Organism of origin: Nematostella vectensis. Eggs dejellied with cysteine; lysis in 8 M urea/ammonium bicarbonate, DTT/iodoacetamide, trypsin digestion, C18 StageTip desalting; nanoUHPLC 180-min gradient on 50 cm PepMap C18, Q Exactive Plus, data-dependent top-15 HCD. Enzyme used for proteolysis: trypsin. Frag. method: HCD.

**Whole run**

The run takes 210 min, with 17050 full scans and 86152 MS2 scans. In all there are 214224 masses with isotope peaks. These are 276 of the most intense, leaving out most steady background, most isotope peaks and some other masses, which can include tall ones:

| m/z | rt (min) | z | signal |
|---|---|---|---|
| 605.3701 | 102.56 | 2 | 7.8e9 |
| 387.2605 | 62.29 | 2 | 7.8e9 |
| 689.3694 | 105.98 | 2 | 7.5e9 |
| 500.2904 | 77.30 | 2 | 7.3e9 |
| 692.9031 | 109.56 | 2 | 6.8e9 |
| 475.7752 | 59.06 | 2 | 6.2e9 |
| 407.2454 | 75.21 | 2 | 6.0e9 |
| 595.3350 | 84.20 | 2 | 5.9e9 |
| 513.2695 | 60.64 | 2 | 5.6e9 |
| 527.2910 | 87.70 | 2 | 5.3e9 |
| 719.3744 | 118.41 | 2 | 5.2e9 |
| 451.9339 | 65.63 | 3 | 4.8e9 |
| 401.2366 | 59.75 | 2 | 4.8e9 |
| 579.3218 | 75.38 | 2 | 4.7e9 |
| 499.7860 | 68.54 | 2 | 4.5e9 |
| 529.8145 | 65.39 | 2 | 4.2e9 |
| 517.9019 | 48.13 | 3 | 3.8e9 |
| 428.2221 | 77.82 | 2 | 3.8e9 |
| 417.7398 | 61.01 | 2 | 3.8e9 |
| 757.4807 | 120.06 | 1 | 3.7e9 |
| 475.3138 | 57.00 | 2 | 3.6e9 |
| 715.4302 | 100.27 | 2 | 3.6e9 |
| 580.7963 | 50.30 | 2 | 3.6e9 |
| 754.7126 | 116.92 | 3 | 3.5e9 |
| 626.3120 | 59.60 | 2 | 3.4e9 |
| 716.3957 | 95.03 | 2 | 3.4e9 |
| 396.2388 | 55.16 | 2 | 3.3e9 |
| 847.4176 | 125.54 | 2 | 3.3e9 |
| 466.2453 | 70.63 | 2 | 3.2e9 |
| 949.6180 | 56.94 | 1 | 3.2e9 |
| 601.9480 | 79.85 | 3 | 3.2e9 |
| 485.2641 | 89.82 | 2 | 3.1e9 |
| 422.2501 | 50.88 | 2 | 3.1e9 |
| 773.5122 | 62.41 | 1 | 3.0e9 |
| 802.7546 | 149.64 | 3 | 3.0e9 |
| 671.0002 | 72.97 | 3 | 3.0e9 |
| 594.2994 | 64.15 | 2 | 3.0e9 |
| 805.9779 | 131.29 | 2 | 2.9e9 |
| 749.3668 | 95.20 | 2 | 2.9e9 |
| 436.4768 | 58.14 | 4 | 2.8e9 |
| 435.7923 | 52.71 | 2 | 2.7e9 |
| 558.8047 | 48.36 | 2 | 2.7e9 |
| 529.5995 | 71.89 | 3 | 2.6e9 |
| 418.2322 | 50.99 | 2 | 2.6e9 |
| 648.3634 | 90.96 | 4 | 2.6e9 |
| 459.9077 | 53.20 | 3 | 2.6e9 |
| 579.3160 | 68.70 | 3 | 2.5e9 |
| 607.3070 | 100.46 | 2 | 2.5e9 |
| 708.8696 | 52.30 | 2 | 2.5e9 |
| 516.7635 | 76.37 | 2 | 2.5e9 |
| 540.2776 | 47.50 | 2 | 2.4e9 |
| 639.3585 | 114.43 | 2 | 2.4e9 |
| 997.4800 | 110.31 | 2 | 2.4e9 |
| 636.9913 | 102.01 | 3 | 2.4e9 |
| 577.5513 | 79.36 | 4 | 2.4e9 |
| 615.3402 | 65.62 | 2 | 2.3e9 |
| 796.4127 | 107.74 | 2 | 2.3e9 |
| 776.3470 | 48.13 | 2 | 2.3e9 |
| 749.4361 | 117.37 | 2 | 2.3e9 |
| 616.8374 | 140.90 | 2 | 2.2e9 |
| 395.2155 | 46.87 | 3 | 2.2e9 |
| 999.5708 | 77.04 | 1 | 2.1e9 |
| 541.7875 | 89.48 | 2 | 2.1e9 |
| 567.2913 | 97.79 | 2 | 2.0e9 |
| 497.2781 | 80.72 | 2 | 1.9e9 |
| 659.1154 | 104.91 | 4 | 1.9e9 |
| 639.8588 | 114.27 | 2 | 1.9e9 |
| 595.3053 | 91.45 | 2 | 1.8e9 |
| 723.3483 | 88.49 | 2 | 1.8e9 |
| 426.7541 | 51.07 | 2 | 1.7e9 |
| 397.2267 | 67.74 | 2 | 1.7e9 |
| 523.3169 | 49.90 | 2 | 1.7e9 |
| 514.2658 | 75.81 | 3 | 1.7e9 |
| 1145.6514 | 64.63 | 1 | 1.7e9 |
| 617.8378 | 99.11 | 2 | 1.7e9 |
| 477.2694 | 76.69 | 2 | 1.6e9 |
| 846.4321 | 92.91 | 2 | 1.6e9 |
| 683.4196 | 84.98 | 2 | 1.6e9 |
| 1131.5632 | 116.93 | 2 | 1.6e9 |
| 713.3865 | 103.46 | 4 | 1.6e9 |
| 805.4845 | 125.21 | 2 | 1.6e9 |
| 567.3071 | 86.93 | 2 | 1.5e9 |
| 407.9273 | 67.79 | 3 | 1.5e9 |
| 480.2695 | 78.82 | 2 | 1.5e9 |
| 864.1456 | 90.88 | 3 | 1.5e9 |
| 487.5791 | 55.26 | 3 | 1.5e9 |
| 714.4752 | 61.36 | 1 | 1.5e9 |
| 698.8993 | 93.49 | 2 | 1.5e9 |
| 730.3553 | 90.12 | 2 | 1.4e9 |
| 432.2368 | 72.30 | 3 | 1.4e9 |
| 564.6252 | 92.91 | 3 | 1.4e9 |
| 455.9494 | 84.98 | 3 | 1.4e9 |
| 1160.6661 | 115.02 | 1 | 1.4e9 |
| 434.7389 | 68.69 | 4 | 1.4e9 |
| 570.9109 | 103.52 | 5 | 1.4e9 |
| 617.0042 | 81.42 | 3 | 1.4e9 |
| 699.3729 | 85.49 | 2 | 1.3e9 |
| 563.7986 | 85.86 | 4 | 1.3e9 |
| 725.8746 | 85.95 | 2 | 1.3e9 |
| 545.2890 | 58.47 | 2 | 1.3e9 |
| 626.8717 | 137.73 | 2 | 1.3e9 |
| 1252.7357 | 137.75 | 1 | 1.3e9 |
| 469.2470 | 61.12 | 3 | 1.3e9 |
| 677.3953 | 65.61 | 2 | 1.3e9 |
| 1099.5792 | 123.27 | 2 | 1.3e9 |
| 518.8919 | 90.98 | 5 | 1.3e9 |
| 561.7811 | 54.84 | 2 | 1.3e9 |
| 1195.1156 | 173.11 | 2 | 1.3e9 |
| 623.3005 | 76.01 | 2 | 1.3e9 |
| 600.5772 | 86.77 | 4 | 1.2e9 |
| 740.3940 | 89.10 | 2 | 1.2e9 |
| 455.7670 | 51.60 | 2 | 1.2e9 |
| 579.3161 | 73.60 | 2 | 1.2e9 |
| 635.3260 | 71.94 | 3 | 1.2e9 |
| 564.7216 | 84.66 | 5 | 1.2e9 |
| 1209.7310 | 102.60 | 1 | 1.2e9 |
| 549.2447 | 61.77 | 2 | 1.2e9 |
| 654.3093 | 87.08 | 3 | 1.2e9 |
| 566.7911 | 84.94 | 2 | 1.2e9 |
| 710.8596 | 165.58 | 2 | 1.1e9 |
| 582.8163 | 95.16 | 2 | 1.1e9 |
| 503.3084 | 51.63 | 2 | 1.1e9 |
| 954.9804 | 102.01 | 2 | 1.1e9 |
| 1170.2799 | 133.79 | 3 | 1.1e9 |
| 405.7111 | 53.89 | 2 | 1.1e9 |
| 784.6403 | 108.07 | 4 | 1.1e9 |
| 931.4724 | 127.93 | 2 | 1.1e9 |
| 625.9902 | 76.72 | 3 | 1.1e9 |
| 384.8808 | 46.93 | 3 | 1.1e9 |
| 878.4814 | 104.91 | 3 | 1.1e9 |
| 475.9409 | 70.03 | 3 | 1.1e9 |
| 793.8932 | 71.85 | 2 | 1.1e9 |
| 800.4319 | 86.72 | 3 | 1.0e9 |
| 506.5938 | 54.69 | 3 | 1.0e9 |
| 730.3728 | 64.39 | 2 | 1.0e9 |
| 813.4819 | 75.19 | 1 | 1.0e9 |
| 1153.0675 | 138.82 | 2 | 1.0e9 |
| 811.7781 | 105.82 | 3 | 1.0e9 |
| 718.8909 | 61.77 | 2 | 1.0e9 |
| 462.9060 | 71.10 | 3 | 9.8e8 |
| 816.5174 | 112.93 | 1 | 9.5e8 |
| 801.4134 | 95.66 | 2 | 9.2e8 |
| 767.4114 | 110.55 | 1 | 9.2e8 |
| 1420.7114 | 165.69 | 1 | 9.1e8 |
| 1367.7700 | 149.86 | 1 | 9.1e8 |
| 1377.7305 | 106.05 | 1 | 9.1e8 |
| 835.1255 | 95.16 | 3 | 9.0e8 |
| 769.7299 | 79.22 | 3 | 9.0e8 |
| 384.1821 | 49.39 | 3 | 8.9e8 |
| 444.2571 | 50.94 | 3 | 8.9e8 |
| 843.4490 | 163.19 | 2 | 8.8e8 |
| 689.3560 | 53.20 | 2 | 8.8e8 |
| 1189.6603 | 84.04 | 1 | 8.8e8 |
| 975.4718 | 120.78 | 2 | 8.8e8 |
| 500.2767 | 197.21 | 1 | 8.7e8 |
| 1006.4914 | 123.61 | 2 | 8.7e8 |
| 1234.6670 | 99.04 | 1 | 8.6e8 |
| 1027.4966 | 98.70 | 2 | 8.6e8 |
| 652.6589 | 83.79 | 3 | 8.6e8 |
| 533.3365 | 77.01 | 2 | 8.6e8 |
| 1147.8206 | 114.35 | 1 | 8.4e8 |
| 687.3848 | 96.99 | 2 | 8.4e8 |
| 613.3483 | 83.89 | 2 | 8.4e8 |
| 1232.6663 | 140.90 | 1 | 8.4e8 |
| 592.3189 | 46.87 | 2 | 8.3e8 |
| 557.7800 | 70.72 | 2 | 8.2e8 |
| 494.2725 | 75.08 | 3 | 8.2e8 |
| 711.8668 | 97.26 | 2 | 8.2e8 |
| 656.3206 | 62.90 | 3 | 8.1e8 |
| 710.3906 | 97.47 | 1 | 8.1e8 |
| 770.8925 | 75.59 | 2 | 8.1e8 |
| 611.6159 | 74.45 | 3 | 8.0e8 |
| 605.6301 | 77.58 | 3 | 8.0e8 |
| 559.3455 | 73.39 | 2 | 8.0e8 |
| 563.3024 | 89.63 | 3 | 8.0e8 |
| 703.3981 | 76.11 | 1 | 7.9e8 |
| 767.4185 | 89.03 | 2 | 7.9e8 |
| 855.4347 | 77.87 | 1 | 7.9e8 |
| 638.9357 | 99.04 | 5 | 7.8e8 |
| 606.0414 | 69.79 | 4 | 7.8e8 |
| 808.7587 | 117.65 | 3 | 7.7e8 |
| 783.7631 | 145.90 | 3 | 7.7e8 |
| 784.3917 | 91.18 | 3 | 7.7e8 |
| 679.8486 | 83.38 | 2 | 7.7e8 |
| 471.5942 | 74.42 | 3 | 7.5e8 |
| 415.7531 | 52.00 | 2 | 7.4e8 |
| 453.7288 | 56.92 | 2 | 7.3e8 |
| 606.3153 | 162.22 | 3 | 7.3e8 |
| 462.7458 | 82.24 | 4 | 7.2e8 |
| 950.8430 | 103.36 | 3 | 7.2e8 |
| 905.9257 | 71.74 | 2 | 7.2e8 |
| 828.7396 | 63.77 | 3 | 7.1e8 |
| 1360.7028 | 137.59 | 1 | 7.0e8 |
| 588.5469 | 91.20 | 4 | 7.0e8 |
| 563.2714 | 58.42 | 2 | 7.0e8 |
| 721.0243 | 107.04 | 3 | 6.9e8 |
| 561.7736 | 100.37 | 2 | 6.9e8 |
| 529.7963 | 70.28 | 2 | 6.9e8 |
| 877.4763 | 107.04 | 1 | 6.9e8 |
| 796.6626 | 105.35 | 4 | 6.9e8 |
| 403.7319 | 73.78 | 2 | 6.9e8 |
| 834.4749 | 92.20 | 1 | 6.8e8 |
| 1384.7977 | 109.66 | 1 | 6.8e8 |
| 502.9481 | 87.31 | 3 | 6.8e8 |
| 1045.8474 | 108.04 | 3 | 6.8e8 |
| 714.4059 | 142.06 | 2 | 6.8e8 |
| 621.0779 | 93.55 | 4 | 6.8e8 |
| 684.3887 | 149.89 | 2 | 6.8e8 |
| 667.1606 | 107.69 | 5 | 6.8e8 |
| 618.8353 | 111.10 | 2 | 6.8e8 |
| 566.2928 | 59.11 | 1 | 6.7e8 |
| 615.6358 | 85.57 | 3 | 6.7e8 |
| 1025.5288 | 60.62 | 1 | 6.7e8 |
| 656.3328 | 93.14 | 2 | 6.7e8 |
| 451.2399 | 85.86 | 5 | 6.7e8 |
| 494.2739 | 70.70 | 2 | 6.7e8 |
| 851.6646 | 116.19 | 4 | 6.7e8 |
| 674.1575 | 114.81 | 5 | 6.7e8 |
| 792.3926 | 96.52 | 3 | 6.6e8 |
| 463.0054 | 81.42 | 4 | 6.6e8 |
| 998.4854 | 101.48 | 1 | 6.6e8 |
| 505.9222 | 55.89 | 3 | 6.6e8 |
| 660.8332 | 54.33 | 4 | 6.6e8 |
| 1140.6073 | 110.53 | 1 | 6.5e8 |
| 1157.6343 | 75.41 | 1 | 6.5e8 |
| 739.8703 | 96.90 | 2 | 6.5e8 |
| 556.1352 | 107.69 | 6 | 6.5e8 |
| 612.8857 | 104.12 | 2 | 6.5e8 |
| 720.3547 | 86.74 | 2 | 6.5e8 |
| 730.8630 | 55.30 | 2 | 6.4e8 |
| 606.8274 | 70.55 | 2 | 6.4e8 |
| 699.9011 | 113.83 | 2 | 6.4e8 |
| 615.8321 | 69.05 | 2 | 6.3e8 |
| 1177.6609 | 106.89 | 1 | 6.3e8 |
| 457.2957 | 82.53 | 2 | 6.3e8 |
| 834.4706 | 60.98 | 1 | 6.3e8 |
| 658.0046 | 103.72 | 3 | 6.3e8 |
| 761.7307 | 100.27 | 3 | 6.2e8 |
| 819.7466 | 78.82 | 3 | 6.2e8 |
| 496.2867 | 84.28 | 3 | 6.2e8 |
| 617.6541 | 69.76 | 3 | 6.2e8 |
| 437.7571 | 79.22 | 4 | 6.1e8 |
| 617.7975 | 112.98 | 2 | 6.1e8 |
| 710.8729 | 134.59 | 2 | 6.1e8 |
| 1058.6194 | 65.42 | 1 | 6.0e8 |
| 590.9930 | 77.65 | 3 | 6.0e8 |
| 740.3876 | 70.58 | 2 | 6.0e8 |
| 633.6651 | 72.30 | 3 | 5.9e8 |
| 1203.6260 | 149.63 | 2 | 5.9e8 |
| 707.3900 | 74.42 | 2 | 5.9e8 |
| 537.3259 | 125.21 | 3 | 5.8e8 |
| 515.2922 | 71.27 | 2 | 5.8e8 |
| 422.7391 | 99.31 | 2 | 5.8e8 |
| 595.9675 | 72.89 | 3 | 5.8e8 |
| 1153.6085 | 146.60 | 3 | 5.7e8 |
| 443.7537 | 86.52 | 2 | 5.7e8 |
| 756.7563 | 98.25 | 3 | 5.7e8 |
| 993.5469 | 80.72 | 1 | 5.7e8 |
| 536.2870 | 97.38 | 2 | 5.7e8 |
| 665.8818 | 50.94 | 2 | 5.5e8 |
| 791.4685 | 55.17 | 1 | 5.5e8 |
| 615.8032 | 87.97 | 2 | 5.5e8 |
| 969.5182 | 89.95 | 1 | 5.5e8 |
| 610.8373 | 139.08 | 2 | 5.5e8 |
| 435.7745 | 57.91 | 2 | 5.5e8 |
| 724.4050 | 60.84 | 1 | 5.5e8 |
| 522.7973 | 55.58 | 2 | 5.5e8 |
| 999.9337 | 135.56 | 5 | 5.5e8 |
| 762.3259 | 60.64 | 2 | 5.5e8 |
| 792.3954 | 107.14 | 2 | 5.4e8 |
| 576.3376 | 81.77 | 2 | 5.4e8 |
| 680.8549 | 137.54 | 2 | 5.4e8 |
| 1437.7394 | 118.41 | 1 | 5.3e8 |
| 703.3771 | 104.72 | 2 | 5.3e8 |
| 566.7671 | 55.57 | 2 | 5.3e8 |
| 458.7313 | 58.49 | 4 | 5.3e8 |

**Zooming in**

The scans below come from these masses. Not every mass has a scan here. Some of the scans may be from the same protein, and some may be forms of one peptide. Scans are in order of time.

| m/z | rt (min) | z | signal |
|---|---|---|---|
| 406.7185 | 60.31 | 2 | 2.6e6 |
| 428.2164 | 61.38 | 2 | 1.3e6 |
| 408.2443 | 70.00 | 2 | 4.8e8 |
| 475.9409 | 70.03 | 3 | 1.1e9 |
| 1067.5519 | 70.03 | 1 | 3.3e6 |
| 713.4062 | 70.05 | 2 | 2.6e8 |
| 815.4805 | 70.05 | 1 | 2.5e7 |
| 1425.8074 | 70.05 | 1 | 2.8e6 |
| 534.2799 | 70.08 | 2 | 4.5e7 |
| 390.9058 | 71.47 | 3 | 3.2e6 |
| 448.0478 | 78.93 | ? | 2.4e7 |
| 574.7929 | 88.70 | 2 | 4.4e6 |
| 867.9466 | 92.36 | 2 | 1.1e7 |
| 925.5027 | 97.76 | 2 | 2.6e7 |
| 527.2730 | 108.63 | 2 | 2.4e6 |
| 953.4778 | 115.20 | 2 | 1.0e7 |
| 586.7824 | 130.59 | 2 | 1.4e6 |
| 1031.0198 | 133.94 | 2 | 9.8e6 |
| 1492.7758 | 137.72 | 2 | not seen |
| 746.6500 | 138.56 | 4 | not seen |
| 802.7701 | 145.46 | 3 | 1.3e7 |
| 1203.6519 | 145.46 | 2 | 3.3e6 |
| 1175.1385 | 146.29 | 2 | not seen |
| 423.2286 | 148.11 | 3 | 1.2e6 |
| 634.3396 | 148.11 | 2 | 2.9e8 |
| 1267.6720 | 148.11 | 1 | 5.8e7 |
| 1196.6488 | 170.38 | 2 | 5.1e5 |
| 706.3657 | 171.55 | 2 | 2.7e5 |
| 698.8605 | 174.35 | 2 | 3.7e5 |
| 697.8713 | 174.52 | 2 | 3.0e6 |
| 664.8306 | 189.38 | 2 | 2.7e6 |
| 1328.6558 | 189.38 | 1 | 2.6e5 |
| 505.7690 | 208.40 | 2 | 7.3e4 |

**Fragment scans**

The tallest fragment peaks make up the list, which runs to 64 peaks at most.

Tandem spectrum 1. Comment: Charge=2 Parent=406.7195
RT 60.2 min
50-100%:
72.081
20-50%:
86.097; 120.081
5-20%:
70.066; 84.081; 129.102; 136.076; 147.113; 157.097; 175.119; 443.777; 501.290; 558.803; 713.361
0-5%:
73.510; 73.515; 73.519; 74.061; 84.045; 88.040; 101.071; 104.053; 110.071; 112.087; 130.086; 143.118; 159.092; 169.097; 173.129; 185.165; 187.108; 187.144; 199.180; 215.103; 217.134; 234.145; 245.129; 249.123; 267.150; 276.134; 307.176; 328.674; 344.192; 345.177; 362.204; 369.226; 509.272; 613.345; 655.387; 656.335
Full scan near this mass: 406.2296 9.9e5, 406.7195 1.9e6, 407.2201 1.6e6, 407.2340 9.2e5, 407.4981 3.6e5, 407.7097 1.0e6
Call: VGFFQSK
ID confidence: secure, 99%
Alternatives: n/a
Source protein: Vitellogenin (NEMVEDRAFT_v1g205229, A7S177)
Assigned peaks:
imm V 72.08
imm Q-NH3 84.05
imm K-NH3 84.08
imm Q 101.07
imm F 120.08
a(2) 129.10
y(1)-NH3 130.09
y(1) 147.11
b(2) 157.10
y(2) 234.15
int. FQ 276.13
y(5)++ 328.67
y(3)-H2O 344.19
y(3)-NH3 345.18
y(3) 362.20
y(4) 509.27
y(5) 656.34
y(6) 713.36

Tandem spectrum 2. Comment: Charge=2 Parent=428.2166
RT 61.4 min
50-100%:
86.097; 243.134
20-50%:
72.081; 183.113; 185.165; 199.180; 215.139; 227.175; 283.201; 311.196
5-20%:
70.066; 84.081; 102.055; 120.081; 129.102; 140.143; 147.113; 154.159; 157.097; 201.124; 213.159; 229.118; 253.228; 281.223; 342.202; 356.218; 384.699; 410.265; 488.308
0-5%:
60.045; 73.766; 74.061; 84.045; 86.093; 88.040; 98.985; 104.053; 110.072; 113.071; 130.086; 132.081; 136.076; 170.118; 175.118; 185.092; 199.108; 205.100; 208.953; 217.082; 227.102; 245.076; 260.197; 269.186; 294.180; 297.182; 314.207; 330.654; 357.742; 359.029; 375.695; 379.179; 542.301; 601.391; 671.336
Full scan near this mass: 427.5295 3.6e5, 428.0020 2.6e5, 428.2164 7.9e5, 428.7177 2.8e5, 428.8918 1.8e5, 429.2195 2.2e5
Call: SPETFFK
ID confidence: favoured, 75%
Alternatives: n/a
Source protein: Vitellogenin (NEMVEDRAFT_v1g205229, A7S177), if the peptide is right
Assigned peaks:
a(1) 60.05
imm P 70.07
imm T 74.06
imm E-H2O 84.05
imm K-NH3 84.08
imm E 102.06
imm F 120.08
y(1)-H2O 129.10
y(1)-NH3 130.09
y(1) 147.11
a(2) 157.10
b(2) 185.09
y(2) 294.18
y(6)-H2O++ 375.70
y(6)++ 384.70
y(4) 542.30
y(5) 671.34

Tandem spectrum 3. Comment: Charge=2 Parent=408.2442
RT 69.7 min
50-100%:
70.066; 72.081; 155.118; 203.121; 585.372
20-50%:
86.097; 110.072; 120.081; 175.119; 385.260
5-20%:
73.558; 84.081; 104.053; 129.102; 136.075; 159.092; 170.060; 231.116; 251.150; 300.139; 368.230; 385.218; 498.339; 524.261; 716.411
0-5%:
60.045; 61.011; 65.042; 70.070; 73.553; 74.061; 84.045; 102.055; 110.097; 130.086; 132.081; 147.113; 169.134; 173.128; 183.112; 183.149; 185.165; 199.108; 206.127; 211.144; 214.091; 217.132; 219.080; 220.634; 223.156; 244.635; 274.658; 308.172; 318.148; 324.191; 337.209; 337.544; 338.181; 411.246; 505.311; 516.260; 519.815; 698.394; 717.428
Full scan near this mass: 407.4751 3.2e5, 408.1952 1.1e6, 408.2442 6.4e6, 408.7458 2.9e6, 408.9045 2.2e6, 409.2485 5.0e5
Call: VMSLPIR
ID confidence: secure, 98%
Alternatives: n/a
Source protein: Vitellogenin (NEMVEDRAFT_v1g205229, A7S177)
Assigned peaks:
imm S 60.05
imm P 70.07
imm V 72.08
imm L/I 86.10
imm M 104.05
y(1) 175.12
int. LP-CO 183.15
a(2) 203.12
int. LP 211.14
int. MS 219.08
b(2) 231.12
b(3)-H2O 300.14
b(3) 318.15
y(3)-NH3 368.23
y(3) 385.26
y(4) 498.34
y(5) 585.37
y(6) 716.41

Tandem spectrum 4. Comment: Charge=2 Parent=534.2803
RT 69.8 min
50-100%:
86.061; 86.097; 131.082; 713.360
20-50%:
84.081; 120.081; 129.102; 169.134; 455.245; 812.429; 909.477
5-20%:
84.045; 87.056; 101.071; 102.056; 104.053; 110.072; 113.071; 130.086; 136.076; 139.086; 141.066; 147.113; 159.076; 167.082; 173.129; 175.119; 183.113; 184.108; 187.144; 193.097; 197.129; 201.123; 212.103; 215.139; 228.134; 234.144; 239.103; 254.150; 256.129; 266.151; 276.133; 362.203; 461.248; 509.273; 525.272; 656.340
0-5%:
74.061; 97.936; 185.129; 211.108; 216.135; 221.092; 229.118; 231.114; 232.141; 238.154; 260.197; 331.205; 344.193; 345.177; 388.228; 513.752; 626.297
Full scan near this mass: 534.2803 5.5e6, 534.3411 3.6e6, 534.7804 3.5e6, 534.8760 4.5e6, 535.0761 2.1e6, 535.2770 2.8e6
Against scan 1, this peptide measures about 255.12 Da heavier. The peaks in common include that scan's y(1), y(2), y(3), y(4), y(5) and y(6).
Call: [Carbamidomethyl]-TPVGFFQSK
ID confidence: probable, 85%
Alternatives: n/a
Source protein: Vitellogenin (NEMVEDRAFT_v1g205229, A7S177)
Assigned peaks:
imm T 74.06
imm Q-NH3 84.05
imm K-NH3 84.08
imm Q 101.07
imm F 120.08
y(1)-H2O 129.10
y(1)-NH3 130.09
a(1) 131.08
y(1) 147.11
b(1) 159.08
y(2)-H2O 216.14
a(2) 228.13
y(2) 234.14
int. PVG 254.15
b(2) 256.13
y(3)-H2O 344.19
y(3)-NH3 345.18
y(3) 362.20
y(8)++ 455.25
y(4) 509.27
precursor-H2O++ 525.27
y(5) 656.34
y(6) 713.36
y(7) 812.43
y(8) 909.48

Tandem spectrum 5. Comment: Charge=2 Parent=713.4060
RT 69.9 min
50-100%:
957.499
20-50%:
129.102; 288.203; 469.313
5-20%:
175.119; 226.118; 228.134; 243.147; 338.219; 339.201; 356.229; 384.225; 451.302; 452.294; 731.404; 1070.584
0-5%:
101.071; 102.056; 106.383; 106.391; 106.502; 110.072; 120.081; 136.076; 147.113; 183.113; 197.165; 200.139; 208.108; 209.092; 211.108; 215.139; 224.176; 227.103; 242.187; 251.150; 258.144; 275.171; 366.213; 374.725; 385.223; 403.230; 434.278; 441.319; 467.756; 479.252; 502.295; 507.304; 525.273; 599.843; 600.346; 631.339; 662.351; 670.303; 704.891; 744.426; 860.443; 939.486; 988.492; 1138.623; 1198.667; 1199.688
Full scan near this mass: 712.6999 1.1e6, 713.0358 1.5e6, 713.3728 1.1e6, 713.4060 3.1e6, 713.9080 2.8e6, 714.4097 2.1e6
Call: INKLPESLQDIR
ID confidence: secure, 99%
Alternatives: n/a
Source protein: Vitellogenin (NEMVEDRAFT_v1g205229, A7S177)
Assigned peaks:
imm Q 101.07
imm E 102.06
y(1) 175.12
a(2) 200.14
int. PE-H2O 209.09
b(2)-NH3 211.11
int. PE 227.10
b(2) 228.13
int. KL 242.19
int. NK 243.15
y(2) 288.20
b(3)-H2O 338.22
b(3)-NH3 339.20
b(3) 356.23
y(3)-H2O 385.22
y(3) 403.23
a(4) 441.32
b(4)-H2O 451.30
b(4) 469.31
y(8)++ 479.25
y(10)++ 599.84
y(10)++ isotope 600.35
int. PESLQD 670.30
precursor-NH3++ 704.89
y(6) 731.40
y(7) 860.44
y(8)-H2O 939.49
y(8) 957.50
y(9) 1070.58
y(10) 1198.67

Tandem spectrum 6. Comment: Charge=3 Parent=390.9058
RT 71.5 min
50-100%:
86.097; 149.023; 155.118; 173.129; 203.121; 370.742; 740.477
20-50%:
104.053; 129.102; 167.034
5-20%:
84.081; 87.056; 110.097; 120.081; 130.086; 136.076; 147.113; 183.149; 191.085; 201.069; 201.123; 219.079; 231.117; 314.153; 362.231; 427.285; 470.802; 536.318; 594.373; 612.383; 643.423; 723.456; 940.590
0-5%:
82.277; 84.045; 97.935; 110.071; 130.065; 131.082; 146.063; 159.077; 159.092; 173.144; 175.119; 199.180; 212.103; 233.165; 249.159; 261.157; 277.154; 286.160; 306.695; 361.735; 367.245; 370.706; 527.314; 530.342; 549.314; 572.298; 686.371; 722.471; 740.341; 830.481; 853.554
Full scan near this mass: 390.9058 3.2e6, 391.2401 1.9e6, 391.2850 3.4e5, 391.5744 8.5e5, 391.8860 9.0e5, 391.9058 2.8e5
Compared with scan 3, this peptide measures about 355.22 Da heavier. Shared peaks include scan 3's b(2). Moved by the same mass: that scan's y(1) to 530.34 (y(4) here), y(3) to 740.48 (y(6) here), y(4) to 853.55 (y(7) here), y(5) to 940.59 (y(8) here).
Call: VMSLPIRINK
ID confidence: secure, 99%
Alternatives: n/a
Source protein: Vitellogenin (NEMVEDRAFT_v1g205229, A7S177)
Assigned peaks:
imm K-NH3 84.08
imm L/I 86.10
imm N 87.06
imm M 104.05
y(1)-H2O 129.10
y(1)-NH3 130.09
y(2)++ 131.08
y(1) 147.11
int. SL-CO 173.13
int. MS-CO 191.09
int. MS-H2O 201.07
int. SL 201.12
a(2) 203.12
int. MS 219.08
b(2) 231.12
y(2) 261.16
y(6)-NH3++ 362.23
int. PIR 367.25
y(6)++ 370.74
y(7)++ 427.29
y(8)++ 470.80
y(9)-H2O++ 527.31
y(4) 530.34
y(9)++ 536.32
int. PIRIN 594.37
y(5) 643.42
y(6)-NH3 723.46
y(6) 740.48
y(7) 853.55
y(8) 940.59

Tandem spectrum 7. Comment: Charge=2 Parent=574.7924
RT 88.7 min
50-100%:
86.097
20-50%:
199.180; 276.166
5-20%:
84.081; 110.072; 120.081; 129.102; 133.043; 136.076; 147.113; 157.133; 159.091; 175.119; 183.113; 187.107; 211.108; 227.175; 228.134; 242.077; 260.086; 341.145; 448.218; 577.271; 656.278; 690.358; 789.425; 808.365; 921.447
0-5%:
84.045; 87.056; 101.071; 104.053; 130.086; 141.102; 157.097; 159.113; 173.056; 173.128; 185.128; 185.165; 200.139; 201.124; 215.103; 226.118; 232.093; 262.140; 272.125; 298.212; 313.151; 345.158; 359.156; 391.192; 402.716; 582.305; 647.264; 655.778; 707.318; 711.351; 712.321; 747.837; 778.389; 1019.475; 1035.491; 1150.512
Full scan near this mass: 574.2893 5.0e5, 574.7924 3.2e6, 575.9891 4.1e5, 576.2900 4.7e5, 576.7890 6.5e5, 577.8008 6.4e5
Call: LNLTC[Carbamidomethyl]VWDK
ID confidence: secure, 99%
Alternatives: n/a
Source protein: Vitellogenin (NEMVEDRAFT_v1g205229, A7S177)
Assigned peaks:
imm K-NH3 84.08
imm L/I 86.10
imm N 87.06
y(1)-H2O 129.10
y(1)-NH3 130.09
imm C(cam) 133.04
y(1) 147.11
imm W 159.09
a(2) 200.14
b(2)-NH3 211.11
b(2) 228.13
y(2) 262.14
y(5)-H2O++ 345.16
y(3) 448.22
y(5) 707.32
y(6) 808.37
y(7) 921.45
y(8) 1035.49
Likely also present: ILALC[Carbamidomethyl]MGNHELYMR (3+, m/z 574.28): y(1) 175.12, b(2) 227.18, b(3) 298.21, y(4) 582.31, y(5) 711.35, y(8) 1019.48, y(9) 1150.51

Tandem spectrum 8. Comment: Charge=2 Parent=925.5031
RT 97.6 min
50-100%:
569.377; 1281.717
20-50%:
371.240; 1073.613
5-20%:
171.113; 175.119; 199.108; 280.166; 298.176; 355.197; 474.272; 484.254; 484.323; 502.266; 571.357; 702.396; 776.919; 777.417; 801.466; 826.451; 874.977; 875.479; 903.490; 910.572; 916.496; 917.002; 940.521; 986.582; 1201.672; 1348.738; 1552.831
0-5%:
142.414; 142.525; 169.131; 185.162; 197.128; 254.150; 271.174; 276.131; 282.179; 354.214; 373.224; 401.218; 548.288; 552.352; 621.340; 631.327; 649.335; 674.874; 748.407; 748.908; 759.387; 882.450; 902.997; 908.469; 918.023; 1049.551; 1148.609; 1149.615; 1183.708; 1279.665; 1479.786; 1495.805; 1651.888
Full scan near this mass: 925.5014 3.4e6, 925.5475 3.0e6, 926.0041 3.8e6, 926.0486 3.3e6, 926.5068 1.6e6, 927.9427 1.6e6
Call: unknown

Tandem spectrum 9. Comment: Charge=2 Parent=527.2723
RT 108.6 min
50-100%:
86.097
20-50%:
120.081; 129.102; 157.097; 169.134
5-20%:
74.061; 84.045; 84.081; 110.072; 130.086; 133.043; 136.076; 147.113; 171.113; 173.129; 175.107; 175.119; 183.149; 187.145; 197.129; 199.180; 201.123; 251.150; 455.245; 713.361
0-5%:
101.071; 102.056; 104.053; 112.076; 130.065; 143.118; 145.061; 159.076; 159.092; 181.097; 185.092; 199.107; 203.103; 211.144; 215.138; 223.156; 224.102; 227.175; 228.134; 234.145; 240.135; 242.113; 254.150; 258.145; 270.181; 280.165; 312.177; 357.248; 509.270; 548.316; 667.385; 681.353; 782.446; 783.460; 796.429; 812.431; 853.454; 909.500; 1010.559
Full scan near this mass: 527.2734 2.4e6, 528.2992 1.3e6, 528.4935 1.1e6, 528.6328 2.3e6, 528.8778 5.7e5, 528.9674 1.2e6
Relative to scan 4, the neutral mass is about 14.02 Da lighter. The peaks in common include scan 4's y(1), y(2), y(4), y(6), y(7) and y(8)++. Moved by the same mass: scan 4's b(1) to 145.06, b(2) to 242.11.
Call: [Carbamyl]-TPVGFFQSK
ID confidence: probable, 90%
Alternatives: n/a
Source protein: Vitellogenin (NEMVEDRAFT_v1g205229, A7S177)
Assigned peaks:
imm T 74.06
imm Q-NH3 84.05
imm K-NH3 84.08
imm Q 101.07
imm F 120.08
y(1)-H2O 129.10
y(1)-NH3 130.09
b(1) 145.06
y(1) 147.11
b(2)-H2O 224.10
y(2) 234.15
b(2) 242.11
y(8)++ 455.25
y(4) 509.27
y(6) 713.36
y(7) 812.43

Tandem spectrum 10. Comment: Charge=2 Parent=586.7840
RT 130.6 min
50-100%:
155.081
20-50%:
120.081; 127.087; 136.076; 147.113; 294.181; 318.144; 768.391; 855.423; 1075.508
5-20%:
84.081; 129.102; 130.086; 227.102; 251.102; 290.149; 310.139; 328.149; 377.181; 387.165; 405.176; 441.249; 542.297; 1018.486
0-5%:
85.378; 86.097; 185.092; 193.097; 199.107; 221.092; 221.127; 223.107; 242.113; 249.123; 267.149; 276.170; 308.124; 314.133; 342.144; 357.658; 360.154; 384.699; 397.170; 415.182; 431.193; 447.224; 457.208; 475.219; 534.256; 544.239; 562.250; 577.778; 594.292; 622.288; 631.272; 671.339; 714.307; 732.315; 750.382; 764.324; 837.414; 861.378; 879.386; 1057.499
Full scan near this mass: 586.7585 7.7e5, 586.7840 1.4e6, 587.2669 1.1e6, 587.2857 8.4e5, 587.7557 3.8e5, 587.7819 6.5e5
Call: PGYSPETFFK
ID confidence: secure, 99%
Alternatives: n/a
Source protein: Vitellogenin (NEMVEDRAFT_v1g205229, A7S177)
Assigned peaks:
imm K-NH3 84.08
imm F 120.08
a(2) 127.09
y(1)-H2O 129.10
y(1)-NH3 130.09
imm Y 136.08
y(1) 147.11
b(2) 155.08
int. SP 185.09
int. GY-CO 193.10
int. PE-CO 199.11
int. GY 221.09
int. TF-CO 221.13
int. YS-CO 223.11
int. PE 227.10
int. TF 249.12
int. YS 251.10
y(2)-H2O 276.17
a(3) 290.15
y(2) 294.18
int. GYS 308.12
int. PET-H2O 310.14
int. SPE 314.13
b(3) 318.14
int. PET 328.15
a(4) 377.18
y(6)++ 384.70
b(4)-H2O 387.17
b(4) 405.18
int. SPET 415.18
y(3) 441.25
int. PETF 475.22
y(4) 542.30
precursor-H2O++ 577.78
int. PETFF 622.29
b(6) 631.27
y(5) 671.34
b(7)-H2O 714.31
b(7) 732.32
y(6)-H2O 750.38
y(6) 768.39
y(7)-H2O 837.41
y(7) 855.42
b(8)-H2O 861.38
b(8) 879.39
y(8) 1018.49
y(9)-H2O 1057.50
y(9) 1075.51

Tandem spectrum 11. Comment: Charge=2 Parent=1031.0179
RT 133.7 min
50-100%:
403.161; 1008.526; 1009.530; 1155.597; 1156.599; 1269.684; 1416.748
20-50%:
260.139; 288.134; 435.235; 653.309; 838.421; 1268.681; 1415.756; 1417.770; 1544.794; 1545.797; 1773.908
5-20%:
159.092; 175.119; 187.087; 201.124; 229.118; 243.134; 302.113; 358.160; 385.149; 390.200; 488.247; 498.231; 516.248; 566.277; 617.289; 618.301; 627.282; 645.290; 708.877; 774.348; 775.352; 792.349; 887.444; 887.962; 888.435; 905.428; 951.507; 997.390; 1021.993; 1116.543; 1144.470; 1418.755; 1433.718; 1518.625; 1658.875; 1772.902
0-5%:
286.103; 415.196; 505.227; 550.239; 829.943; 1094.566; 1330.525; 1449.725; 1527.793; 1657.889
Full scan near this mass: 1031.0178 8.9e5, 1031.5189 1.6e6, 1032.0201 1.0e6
Call: TWDLEFLFGIK[Carboxymethyl]SMPYR
ID confidence: outside chance, 35%
Alternatives: n/a
Source protein: Vitellogenin (NEMVEDRAFT_v1g205229, A7S177), if the peptide is right
Assigned peaks:
imm W 159.09
y(1) 175.12
int. DL-CO 201.12
int. DL 229.12
int. LE 243.13
a(2) 260.14
b(2) 288.13
int. WD 302.11
int. DLE 358.16
b(3)-H2O 385.15
b(3) 403.16
y(3) 435.24
b(4)-H2O 498.23
b(4) 516.25
y(4) 566.28
b(5)-H2O 627.28
b(5) 645.29
y(5) 653.31
y(11)++ 708.88
b(6)-H2O 774.35
b(6) 792.35
y(13)++ 829.94
y(14)++ 887.44
b(7) 905.43
y(8) 1009.53
precursor-H2O++ 1021.99
y(9) 1156.60
y(10) 1269.68
y(11) 1416.75
y(12)-H2O 1527.79
y(12) 1545.80
y(13) 1658.88
y(14) 1773.91

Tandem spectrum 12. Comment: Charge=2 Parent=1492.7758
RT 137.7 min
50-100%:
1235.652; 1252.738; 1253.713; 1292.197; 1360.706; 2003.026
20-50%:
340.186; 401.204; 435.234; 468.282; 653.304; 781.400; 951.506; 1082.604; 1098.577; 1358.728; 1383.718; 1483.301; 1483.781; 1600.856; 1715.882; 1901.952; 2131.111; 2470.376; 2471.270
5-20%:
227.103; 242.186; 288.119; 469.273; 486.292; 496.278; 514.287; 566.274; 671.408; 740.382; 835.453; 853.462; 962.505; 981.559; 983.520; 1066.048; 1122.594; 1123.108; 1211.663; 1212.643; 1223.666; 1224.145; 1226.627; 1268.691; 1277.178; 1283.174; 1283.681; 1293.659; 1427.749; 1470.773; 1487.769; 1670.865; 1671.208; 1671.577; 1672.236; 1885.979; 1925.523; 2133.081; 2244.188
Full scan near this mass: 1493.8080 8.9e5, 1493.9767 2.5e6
Call: LTADLPELKTWDLEFLFGIKSMPYR at M+1
ID confidence: probable, 90%
Alternatives: n/a
Source protein: Vitellogenin (NEMVEDRAFT_v1g205229, A7S177)
Assigned peaks:
int. PE 227.10
int. LK 242.19
int. TAD 288.12
int. LPE 340.19
b(4) 401.20
y(3) 435.23
int. PELK 468.28
a(5) 486.29
b(5)-H2O 496.28
b(5) 514.29
y(4) 566.27
y(5) 653.30
b(7) 740.38
y(6) 781.40
b(8)-H2O 835.45
b(8) 853.46
y(8) 951.51
b(9) 981.56
y(17)++ 1066.05
b(10) 1082.60
y(9) 1098.58
y(18)++ 1122.59
y(10) 1211.66
y(20)-H2O++ 1226.63
y(20)++ 1235.65
b(11) 1268.69
y(21)-H2O++ 1283.17
y(21)-NH3++ 1283.68
y(21)++ 1292.20
y(11) 1358.73
b(12) 1383.72
precursor-H2O++ 1483.30
precursor-NH3++ 1483.78
y(12) 1487.77
y(13) 1600.86
y(14) 1715.88
b(16) 1885.98
y(15) 1901.95
y(16) 2003.03
y(17) 2131.11
y(18) 2244.19

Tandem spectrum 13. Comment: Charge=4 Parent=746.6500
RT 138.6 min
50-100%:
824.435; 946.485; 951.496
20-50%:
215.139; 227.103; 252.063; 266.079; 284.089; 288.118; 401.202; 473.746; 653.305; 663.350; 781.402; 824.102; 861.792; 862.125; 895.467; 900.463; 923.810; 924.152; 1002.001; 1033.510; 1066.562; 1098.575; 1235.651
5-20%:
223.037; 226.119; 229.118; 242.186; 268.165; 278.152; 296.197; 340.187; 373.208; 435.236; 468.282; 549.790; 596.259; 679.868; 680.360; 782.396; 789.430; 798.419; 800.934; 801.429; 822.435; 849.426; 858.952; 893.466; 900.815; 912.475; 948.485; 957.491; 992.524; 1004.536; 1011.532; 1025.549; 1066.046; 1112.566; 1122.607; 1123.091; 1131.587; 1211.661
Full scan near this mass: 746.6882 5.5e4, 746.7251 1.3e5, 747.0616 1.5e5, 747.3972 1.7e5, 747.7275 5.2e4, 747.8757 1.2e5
Call: LTADLPELKTWDLEFLFGIKSMPYR
ID confidence: secure, 99%
Alternatives: n/a
Source protein: Vitellogenin (NEMVEDRAFT_v1g205229, A7S177)
Assigned peaks:
b(2) 215.14
b(3)-H2O 268.17
int. TAD 288.12
int. LPE 340.19
a(4) 373.21
b(4) 401.20
y(3) 435.24
int. PELK 468.28
y(9)++ 549.79
y(5) 653.31
y(11)++ 679.87
y(6) 781.40
y(13)++ 800.93
y(20)+++ 824.10
y(20)+++ isotope 824.44
y(14)-H2O++ 849.43
y(21)+++ 861.79
y(21)+++ isotope 862.13
y(23)+++ 923.81
y(23)+++ isotope 924.15
y(8) 951.50
y(24)+++ 957.49
y(16)++ 1002.00
y(17)++ 1066.05
y(9) 1098.58
y(18)++ 1122.61
y(10) 1211.66
y(20)++ 1235.65

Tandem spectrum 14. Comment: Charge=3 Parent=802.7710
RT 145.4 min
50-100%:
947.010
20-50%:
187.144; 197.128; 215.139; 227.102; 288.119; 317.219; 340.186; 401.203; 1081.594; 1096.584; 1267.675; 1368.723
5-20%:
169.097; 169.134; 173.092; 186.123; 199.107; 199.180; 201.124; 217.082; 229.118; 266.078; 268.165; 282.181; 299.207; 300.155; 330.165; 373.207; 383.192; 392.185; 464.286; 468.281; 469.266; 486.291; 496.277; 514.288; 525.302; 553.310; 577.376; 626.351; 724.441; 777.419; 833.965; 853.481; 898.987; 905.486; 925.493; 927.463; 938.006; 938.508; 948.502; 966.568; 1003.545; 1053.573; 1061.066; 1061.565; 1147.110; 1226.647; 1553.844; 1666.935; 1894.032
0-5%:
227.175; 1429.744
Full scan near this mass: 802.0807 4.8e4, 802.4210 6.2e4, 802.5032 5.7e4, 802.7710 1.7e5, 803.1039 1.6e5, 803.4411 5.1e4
Relative to scan 13, this peptide measures about 577.28 Da lighter. The peaks in common include scan 13's b(2) and b(4). Shifted by that mass, divided by the ion's charge: scan 13's y(18)++ to 833.97 (y(13)++ here), y(20)++ to 947.01 (y(15)++ here).
Call: LTADLPELK[Carbamidomethyl]TWDLEFLFGIK
ID confidence: favoured, 75%
Alternatives: n/a
Source protein: Vitellogenin (NEMVEDRAFT_v1g205229, A7S177), if the peptide is right
Assigned peaks:
int. TA 173.09
a(2) 187.14
b(2)-H2O 197.13
int. PE-CO 199.11
int. DL-CO 201.12
b(2) 215.14
int. PE 227.10
int. DL 229.12
b(3)-H2O 268.17
int. TAD 288.12
y(3)-H2O 299.21
int. ADL 300.16
y(3) 317.22
int. LPE 340.19
a(4) 373.21
b(4)-H2O 383.19
b(4) 401.20
y(4) 464.29
a(5) 486.29
b(5)-H2O 496.28
b(5) 514.29
int. PELK[Carbamidomethyl] 525.30
y(5) 577.38
int. PELK[Carbamidomethyl]T 626.35
y(6) 724.44
b(13)++ 777.42
y(13)++ 833.97
b(8) 853.48
y(15)-H2O++ 938.01
y(15)-NH3++ 938.51
y(15)++ 947.01
y(8) 966.57
y(16)++ 1003.55
y(17)++ 1061.07
y(17)++ isotope 1061.57
y(9) 1081.59
y(18)++ 1096.58
y(19)++ 1147.11
y(10) 1267.68
y(11) 1368.72
b(13) 1553.84
y(13) 1666.94

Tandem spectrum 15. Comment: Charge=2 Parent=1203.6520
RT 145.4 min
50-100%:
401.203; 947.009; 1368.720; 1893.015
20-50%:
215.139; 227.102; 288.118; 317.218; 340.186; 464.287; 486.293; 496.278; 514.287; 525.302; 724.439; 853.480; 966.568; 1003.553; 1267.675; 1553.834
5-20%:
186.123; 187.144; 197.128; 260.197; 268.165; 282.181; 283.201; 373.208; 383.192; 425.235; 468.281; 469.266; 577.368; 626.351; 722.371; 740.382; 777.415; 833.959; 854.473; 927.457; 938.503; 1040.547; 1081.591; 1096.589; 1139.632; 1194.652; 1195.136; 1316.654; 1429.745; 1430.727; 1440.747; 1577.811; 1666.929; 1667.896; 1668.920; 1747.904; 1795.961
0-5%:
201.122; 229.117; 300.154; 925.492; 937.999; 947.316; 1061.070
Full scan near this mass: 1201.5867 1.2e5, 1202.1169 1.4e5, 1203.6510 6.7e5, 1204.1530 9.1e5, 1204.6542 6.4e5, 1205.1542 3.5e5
Against scan 13, this peptide measures about 577.28 Da lighter. Shared peaks include scan 13's b(2) and b(4). Moved by the same mass, divided by the ion's charge: scan 13's y(18)++ to 833.96 (y(13)++ here), y(20)++ to 947.01 (y(15)++ here).
Call: LTADLPELK[Carbamidomethyl]TWDLEFLFGIK
ID confidence: favoured, 75%
Alternatives: n/a
Source protein: Vitellogenin (NEMVEDRAFT_v1g205229, A7S177), if the peptide is right
Assigned peaks:
a(2) 187.14
b(2)-H2O 197.13
int. DL-CO 201.12
b(2) 215.14
int. PE 227.10
int. DL 229.12
y(2) 260.20
b(3)-H2O 268.17
int. TAD 288.12
int. ADL 300.15
y(3) 317.22
int. LPE 340.19
a(4) 373.21
b(4)-H2O 383.19
b(4) 401.20
y(4) 464.29
a(5) 486.29
b(5)-H2O 496.28
b(5) 514.29
int. PELK[Carbamidomethyl] 525.30
y(5) 577.37
int. PELK[Carbamidomethyl]T 626.35
b(7)-H2O 722.37
y(6) 724.44
b(7) 740.38
b(13)++ 777.42
y(13)++ 833.96
y(15)-H2O++ 938.00
y(15)-NH3++ 938.50
y(15)++ 947.01
y(8) 966.57
y(16)++ 1003.55
y(17)++ 1061.07
y(9) 1081.59
y(18)++ 1096.59
b(10) 1139.63
precursor-H2O++ 1194.65
precursor-NH3++ 1195.14
y(10) 1267.68
y(11) 1368.72
b(12) 1440.75
b(13) 1553.83
y(13) 1666.93
y(14) 1795.96
y(15) 1893.02

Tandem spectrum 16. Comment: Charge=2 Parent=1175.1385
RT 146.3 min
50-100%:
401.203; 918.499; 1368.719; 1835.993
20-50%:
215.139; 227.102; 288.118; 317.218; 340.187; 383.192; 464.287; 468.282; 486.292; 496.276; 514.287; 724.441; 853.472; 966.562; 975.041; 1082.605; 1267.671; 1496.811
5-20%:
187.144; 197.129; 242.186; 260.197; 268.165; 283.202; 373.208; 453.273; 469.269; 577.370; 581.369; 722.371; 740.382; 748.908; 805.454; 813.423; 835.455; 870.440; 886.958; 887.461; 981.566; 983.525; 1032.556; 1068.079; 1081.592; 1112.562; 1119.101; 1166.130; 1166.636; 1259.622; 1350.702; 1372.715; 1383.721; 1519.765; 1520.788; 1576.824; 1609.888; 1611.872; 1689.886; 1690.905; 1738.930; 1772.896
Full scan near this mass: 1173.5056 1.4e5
Against scan 13, this peptide measures about 634.31 Da lighter. Shared peaks include scan 13's b(2) and b(4). Moved by the same mass, divided by the ion's charge: scan 13's y(18)++ to 805.45 (y(13)++ here), y(20)++ to 918.50 (y(15)++ here).
Call: LTADLPELKTWDLEFLFGIK
ID confidence: secure, 99%
Alternatives: n/a
Source protein: Vitellogenin (NEMVEDRAFT_v1g205229, A7S177)
Assigned peaks:
a(2) 187.14
b(2)-H2O 197.13
b(2) 215.14
int. PE 227.10
y(2)-H2O 242.19
y(2) 260.20
b(3)-H2O 268.17
int. TAD 288.12
y(3) 317.22
int. LPE 340.19
a(4) 373.21
b(4)-H2O 383.19
b(4) 401.20
int. LPEL 453.27
y(4) 464.29
int. PELK 468.28
a(5) 486.29
b(5)-H2O 496.28
b(5) 514.29
y(5) 577.37
b(7)-H2O 722.37
y(6) 724.44
b(7) 740.38
b(13)++ 748.91
y(13)++ 805.45
b(14)++ 813.42
b(8)-H2O 835.46
b(8) 853.47
b(15)++ 886.96
b(15)++ isotope 887.46
y(15)++ 918.50
y(8) 966.56
y(16)++ 975.04
b(9) 981.57
y(17)++ 1032.56
y(18)++ 1068.08
y(9) 1081.59
b(10) 1082.61
precursor-H2O++ 1166.13
precursor-NH3++ 1166.64
y(10) 1267.67
y(11)-H2O 1350.70
y(11) 1368.72
b(12) 1383.72
b(13) 1496.81
y(13) 1609.89
y(14) 1738.93
b(15) 1772.90
y(15) 1835.99

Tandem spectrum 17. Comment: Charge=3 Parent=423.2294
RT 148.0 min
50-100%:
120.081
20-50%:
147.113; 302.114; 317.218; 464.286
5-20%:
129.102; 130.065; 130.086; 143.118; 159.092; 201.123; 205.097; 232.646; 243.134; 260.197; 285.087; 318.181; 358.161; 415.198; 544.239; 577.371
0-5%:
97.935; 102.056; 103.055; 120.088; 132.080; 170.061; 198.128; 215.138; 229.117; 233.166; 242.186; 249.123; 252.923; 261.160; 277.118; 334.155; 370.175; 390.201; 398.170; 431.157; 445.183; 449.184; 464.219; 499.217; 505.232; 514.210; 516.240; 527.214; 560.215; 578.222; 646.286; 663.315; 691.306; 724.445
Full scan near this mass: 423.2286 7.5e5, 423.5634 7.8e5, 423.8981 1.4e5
Against scan 16, the neutral mass is about 1081.60 Da lighter. The peaks in common include that scan's y(2), y(3), y(4), y(5) and y(6). Shifted by that mass: scan 16's b(15) to 691.31 (b(5) here).
Call: WDLEFLFGIK
ID confidence: secure, 99%
Alternatives: n/a
Source protein: Vitellogenin (NEMVEDRAFT_v1g205229, A7S177)
Assigned peaks:
imm E 102.06
imm F 120.08
y(1)-H2O 129.10
y(1)-NH3 130.09
y(1) 147.11
imm W 159.09
int. DL-CO 201.12
int. FG 205.10
int. LE-CO 215.14
int. DL 229.12
y(4)++ 232.65
int. FL-CO 233.17
y(2)-H2O 242.19
int. LE 243.13
int. EF-CO 249.12
y(2) 260.20
int. FL 261.16
int. EF 277.12
b(2) 302.11
y(3) 317.22
int. LFG 318.18
int. DLE 358.16
int. LEF 390.20
b(3) 415.20
y(4) 464.29
int. DLEF 505.23
b(4) 544.24
y(5) 577.37
a(5) 663.32
b(5) 691.31
y(6) 724.45

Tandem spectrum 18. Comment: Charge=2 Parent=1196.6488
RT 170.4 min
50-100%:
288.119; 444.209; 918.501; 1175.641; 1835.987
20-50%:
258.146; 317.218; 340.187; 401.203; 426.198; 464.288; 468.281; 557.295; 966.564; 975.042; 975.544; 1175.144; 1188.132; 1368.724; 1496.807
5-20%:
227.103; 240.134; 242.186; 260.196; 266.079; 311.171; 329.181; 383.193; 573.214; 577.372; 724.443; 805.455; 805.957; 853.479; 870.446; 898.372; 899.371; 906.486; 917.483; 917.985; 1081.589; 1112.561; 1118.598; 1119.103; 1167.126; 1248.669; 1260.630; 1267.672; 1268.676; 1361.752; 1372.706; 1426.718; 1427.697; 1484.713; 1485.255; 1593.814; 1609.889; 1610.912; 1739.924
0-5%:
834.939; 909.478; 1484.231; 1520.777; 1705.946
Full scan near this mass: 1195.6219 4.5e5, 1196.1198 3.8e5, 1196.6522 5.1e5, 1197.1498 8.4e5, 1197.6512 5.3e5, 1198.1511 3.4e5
Against scan 16, the neutral mass is about 43.02 Da heavier. Recurring here: that scan's y(9), y(10), y(11), y(13), y(13)++, y(15), y(15)++ and y(16)++. Moved by the same mass, divided by the ion's charge: that scan's b(5) to 557.30, b(12) to 1426.72, b(14)++ to 834.94.
Call: [Carbamyl]-LTADLPELKTWDLEFLFGIK
ID confidence: probable, 90%
Alternatives: n/a
Source protein: Vitellogenin (NEMVEDRAFT_v1g205229, A7S177)
Assigned peaks:
int. PE 227.10
b(2)-H2O 240.13
y(2)-H2O 242.19
b(2) 258.15
y(2) 260.20
int. TAD 288.12
b(3)-H2O 311.17
y(3) 317.22
b(3) 329.18
int. LPE 340.19
int. TADL 401.20
b(4)-H2O 426.20
b(4) 444.21
y(4) 464.29
int. PELK 468.28
b(5) 557.30
y(5) 577.37
y(6) 724.44
y(13)++ 805.46
y(13)++ isotope 805.96
b(14)++ 834.94
y(7) 853.48
y(15)-H2O++ 909.48
y(15)++ 918.50
y(8) 966.56
y(16)++ 975.04
y(16)++ isotope 975.54
y(9) 1081.59
y(19)++ 1118.60
y(19)++ isotope 1119.10
precursor-NH3++ 1188.13
y(10) 1267.67
y(10) isotope 1268.68
y(11) 1368.72
b(12) 1426.72
y(12) 1496.81
y(13) 1609.89
y(15) 1835.99

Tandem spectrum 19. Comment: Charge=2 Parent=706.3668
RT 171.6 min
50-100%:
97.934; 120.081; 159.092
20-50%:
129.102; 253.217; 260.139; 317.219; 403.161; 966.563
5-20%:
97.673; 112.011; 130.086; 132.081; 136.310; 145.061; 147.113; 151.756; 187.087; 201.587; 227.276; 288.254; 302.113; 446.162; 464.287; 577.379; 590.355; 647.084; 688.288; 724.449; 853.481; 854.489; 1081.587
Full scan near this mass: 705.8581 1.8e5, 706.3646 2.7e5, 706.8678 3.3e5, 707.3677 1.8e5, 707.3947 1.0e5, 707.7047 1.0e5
Compared with scan 18, this peptide measures about 980.56 Da lighter. The peaks in common include scan 18's y(3), y(4), y(5), y(6), y(7), y(8) and y(9). Shifted by that mass: that scan's b(12) to 446.16 (b(3) here).
Call: [Carbamyl]-TWDLEFLFGIK
ID confidence: probable, 90%
Alternatives: n/a
Source protein: Vitellogenin (NEMVEDRAFT_v1g205229, A7S177)
Assigned peaks:
imm F 120.08
y(1)-H2O 129.10
y(1)-NH3 130.09
b(1) 145.06
y(1) 147.11
imm W 159.09
int. WD 302.11
y(3) 317.22
b(3) 446.16
y(4) 464.29
y(5) 577.38
b(5) 688.29
y(6) 724.45
y(7) 853.48
y(8) 966.56
y(9) 1081.59

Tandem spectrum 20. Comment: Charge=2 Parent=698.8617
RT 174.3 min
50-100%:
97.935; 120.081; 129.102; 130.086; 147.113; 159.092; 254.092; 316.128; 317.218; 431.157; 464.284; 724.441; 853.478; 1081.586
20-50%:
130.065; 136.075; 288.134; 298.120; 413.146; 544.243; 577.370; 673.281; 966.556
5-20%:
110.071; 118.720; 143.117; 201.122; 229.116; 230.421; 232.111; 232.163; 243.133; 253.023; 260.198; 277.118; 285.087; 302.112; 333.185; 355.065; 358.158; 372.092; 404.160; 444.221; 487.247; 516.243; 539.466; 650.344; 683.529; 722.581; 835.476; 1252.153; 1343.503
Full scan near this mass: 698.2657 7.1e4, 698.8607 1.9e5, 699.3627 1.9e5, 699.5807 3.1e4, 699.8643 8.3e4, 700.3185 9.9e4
Against scan 19, the neutral mass is about 15.01 Da lighter. Recurring here: scan 19's y(1), y(3), y(4), y(5), y(6), y(7), y(8) and y(9). Shifted by that mass: that scan's b(3) to 431.16, b(5) to 673.28.
Call: [Formyl]-TWDLEFLFGIK
ID confidence: probable, 85%
Alternatives: n/a
Source protein: Vitellogenin (NEMVEDRAFT_v1g205229, A7S177)
Assigned peaks:
imm F 120.08
y(1)-H2O 129.10
y(1)-NH3 130.09
y(1) 147.11
imm W 159.09
int. DL-CO 201.12
int. DL 229.12
int. LE 243.13
y(2) 260.20
int. EF 277.12
a(2) 288.13
b(2)-H2O 298.12
int. WD 302.11
b(2) 316.13
y(3) 317.22
int. DLE 358.16
b(3)-H2O 413.15
b(3) 431.16
y(4) 464.28
a(4) 516.24
b(4) 544.24
y(5) 577.37
b(5) 673.28
y(6) 724.44
y(7)-H2O 835.48
y(7) 853.48
y(8) 966.56
y(9) 1081.59

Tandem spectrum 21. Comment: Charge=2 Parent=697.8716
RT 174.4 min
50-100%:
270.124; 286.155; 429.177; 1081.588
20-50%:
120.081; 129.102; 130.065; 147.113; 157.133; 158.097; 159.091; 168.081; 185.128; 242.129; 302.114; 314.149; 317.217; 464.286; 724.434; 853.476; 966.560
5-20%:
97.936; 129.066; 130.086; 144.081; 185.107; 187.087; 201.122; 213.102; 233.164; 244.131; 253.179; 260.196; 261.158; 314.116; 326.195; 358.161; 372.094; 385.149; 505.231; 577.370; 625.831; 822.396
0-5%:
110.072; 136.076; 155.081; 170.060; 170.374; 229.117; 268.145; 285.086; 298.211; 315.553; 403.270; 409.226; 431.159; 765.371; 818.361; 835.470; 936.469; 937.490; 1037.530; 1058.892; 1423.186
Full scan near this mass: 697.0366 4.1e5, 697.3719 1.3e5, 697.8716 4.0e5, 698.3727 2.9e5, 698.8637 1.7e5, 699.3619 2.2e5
Compared with scan 20, this peptide measures about 1.98 Da lighter. Shared peaks include that scan's y(2), y(3), y(4), y(5), y(6), y(7), y(8) and y(9). Shifted by that mass: scan 20's b(2) to 314.15, b(3) to 429.18.
Call: [Delta:H(2)C(2)]-TWDLEFLFGIK
ID confidence: favoured, 80%
Alternatives: n/a
Source protein: Vitellogenin (NEMVEDRAFT_v1g205229, A7S177), if the peptide is right
Assigned peaks:
imm F 120.08
y(1)-H2O 129.10
y(1)-NH3 130.09
y(1) 147.11
imm W 159.09
int. DL-CO 201.12
int. DL 229.12
int. FL-CO 233.16
y(2) 260.20
int. FL 261.16
a(2) 286.16
int. WD 302.11
b(2) 314.15
y(3) 317.22
int. DLE 358.16
b(3) 429.18
y(4) 464.29
int. DLEF 505.23
y(5) 577.37
y(10)-NH3++ 625.83
y(6) 724.43
b(6) 818.36
y(7)-H2O 835.47
y(7) 853.48
y(8) 966.56
y(9) 1081.59

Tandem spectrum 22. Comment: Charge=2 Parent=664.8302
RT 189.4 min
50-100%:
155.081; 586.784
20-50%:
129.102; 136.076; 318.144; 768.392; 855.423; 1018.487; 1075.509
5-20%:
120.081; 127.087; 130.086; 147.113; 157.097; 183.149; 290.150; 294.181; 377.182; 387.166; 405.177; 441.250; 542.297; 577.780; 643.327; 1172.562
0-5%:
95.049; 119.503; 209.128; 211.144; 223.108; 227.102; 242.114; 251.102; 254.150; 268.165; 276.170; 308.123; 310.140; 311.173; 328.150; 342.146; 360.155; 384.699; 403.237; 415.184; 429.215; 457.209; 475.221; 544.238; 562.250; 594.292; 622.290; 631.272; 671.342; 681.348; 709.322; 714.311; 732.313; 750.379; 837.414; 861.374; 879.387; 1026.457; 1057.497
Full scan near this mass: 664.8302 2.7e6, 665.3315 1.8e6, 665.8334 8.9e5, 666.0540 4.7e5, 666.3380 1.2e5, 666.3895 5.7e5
Compared with scan 10, the neutral mass is about 156.09 Da heavier. Shared peaks include that scan's y(3), y(4), y(5), y(6), y(6)++, y(7), y(8) and y(9). Shifted by that mass: that scan's b(2) to 311.17 (b(3) here).
Call: [Carbamyl]-LPGYSPETFFK
ID confidence: probable, 85%
Alternatives: n/a
Source protein: Vitellogenin (NEMVEDRAFT_v1g205229, A7S177)
Assigned peaks:
imm F 120.08
int. PG-CO 127.09
a(1) 129.10
y(1)-NH3 130.09
imm Y 136.08
y(1) 147.11
int. PG 155.08
b(1) 157.10
int. YS-CO 223.11
int. PE 227.10
int. YS 251.10
b(2) 254.15
y(2)-H2O 276.17
y(2) 294.18
int. GYS 308.12
int. PET-H2O 310.14
b(3) 311.17
int. PGY 318.14
int. PET 328.15
y(6)++ 384.70
int. PGYS 405.18
int. SPET 415.18
y(3) 441.25
int. PETF 475.22
y(4) 542.30
y(10)-H2O++ 577.78
y(10)++ 586.78
int. PETFF 622.29
int. PGYSPE 631.27
y(5) 671.34
y(6)-H2O 750.38
y(6) 768.39
y(7)-H2O 837.41
y(7) 855.42
y(8) 1018.49
y(9)-H2O 1057.50
y(9) 1075.51
y(10) 1172.56

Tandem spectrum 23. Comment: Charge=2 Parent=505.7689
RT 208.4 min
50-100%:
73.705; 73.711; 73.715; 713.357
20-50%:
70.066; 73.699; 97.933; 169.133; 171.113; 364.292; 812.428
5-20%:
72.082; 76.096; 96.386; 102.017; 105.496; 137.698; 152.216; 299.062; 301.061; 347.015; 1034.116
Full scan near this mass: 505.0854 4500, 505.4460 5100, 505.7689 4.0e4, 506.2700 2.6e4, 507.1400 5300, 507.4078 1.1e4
Call: TPVGFFQSK
ID confidence: probable, 90%
Alternatives: n/a
Source protein: Vitellogenin (NEMVEDRAFT_v1g205229, A7S177)
Assigned peaks:
imm P 70.07
imm V 72.08
a(2) 171.11
y(6) 713.36
y(7) 812.43

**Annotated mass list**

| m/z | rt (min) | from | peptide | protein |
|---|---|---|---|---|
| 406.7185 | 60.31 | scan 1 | VGFFQSK | Vitellogenin (A7S177) |
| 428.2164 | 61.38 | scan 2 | SPETFFK (uncertain) | Vitellogenin (A7S177), if the peptide is right |
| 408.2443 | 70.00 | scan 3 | VMSLPIR | Vitellogenin (A7S177) |
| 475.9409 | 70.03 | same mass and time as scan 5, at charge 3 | INKLPESLQDIR | Vitellogenin (A7S177) |
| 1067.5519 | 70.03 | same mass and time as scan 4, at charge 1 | [Carbamidomethyl]-TPVGFFQSK | Vitellogenin (A7S177) |
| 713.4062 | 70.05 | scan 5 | INKLPESLQDIR | Vitellogenin (A7S177) |
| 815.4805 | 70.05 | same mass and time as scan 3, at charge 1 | VMSLPIR | Vitellogenin (A7S177) |
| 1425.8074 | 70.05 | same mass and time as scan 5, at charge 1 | INKLPESLQDIR | Vitellogenin (A7S177) |
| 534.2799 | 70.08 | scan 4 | [Carbamidomethyl]-TPVGFFQSK | Vitellogenin (A7S177) |
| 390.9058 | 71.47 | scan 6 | VMSLPIRINK | Vitellogenin (A7S177) |
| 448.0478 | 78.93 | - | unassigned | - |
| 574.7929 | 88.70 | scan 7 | LNLTC[Carbamidomethyl]VWDK | Vitellogenin (A7S177) |
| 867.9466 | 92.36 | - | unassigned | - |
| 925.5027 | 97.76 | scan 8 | unassigned | - |
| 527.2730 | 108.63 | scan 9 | [Carbamyl]-TPVGFFQSK | Vitellogenin (A7S177) |
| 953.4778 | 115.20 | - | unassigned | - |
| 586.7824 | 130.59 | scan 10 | PGYSPETFFK | Vitellogenin (A7S177) |
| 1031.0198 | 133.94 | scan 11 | TWDLEFLFGIK[Carboxymethyl]SMPYR (only a guess) | Vitellogenin (A7S177), if the peptide is right |
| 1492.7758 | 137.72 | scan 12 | LTADLPELKTWDLEFLFGIKSMPYR at M+1 | Vitellogenin (A7S177) |
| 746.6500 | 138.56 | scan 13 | LTADLPELKTWDLEFLFGIKSMPYR | Vitellogenin (A7S177) |
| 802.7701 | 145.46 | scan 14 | LTADLPELK[Carbamidomethyl]TWDLEFLFGIK (uncertain) | Vitellogenin (A7S177), if the peptide is right |
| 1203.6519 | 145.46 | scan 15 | LTADLPELK[Carbamidomethyl]TWDLEFLFGIK (uncertain) | Vitellogenin (A7S177), if the peptide is right |
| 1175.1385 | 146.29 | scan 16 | LTADLPELKTWDLEFLFGIK | Vitellogenin (A7S177) |
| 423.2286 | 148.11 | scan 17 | WDLEFLFGIK | Vitellogenin (A7S177) |
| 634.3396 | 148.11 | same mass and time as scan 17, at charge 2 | WDLEFLFGIK | Vitellogenin (A7S177) |
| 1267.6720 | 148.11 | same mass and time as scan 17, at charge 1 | WDLEFLFGIK | Vitellogenin (A7S177) |
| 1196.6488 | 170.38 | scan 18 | [Carbamyl]-LTADLPELKTWDLEFLFGIK | Vitellogenin (A7S177) |
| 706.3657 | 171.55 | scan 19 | [Carbamyl]-TWDLEFLFGIK | Vitellogenin (A7S177) |
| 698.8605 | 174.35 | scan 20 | [Formyl]-TWDLEFLFGIK | Vitellogenin (A7S177) |
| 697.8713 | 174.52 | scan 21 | [Delta:H(2)C(2)]-TWDLEFLFGIK (uncertain) | Vitellogenin (A7S177), if the peptide is right |
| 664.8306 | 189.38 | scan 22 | [Carbamyl]-LPGYSPETFFK | Vitellogenin (A7S177) |
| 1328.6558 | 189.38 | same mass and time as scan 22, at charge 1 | [Carbamyl]-LPGYSPETFFK | Vitellogenin (A7S177) |
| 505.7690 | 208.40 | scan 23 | TPVGFFQSK | Vitellogenin (A7S177) |

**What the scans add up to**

- Scans 1, 3, 4, 5, 6, 7, 9, 10, 12, 13, 16, 17, 18, 19, 20, 22 and 23: 12 peptides of Vitellogenin (NEMVEDRAFT_v1g205229, A7S177). These scans cover residues 1173-1208, 1223-1231 and 1286-1313 of its 1488 residues. Scans 2, 11, 14, 15 and 21 may belong here too.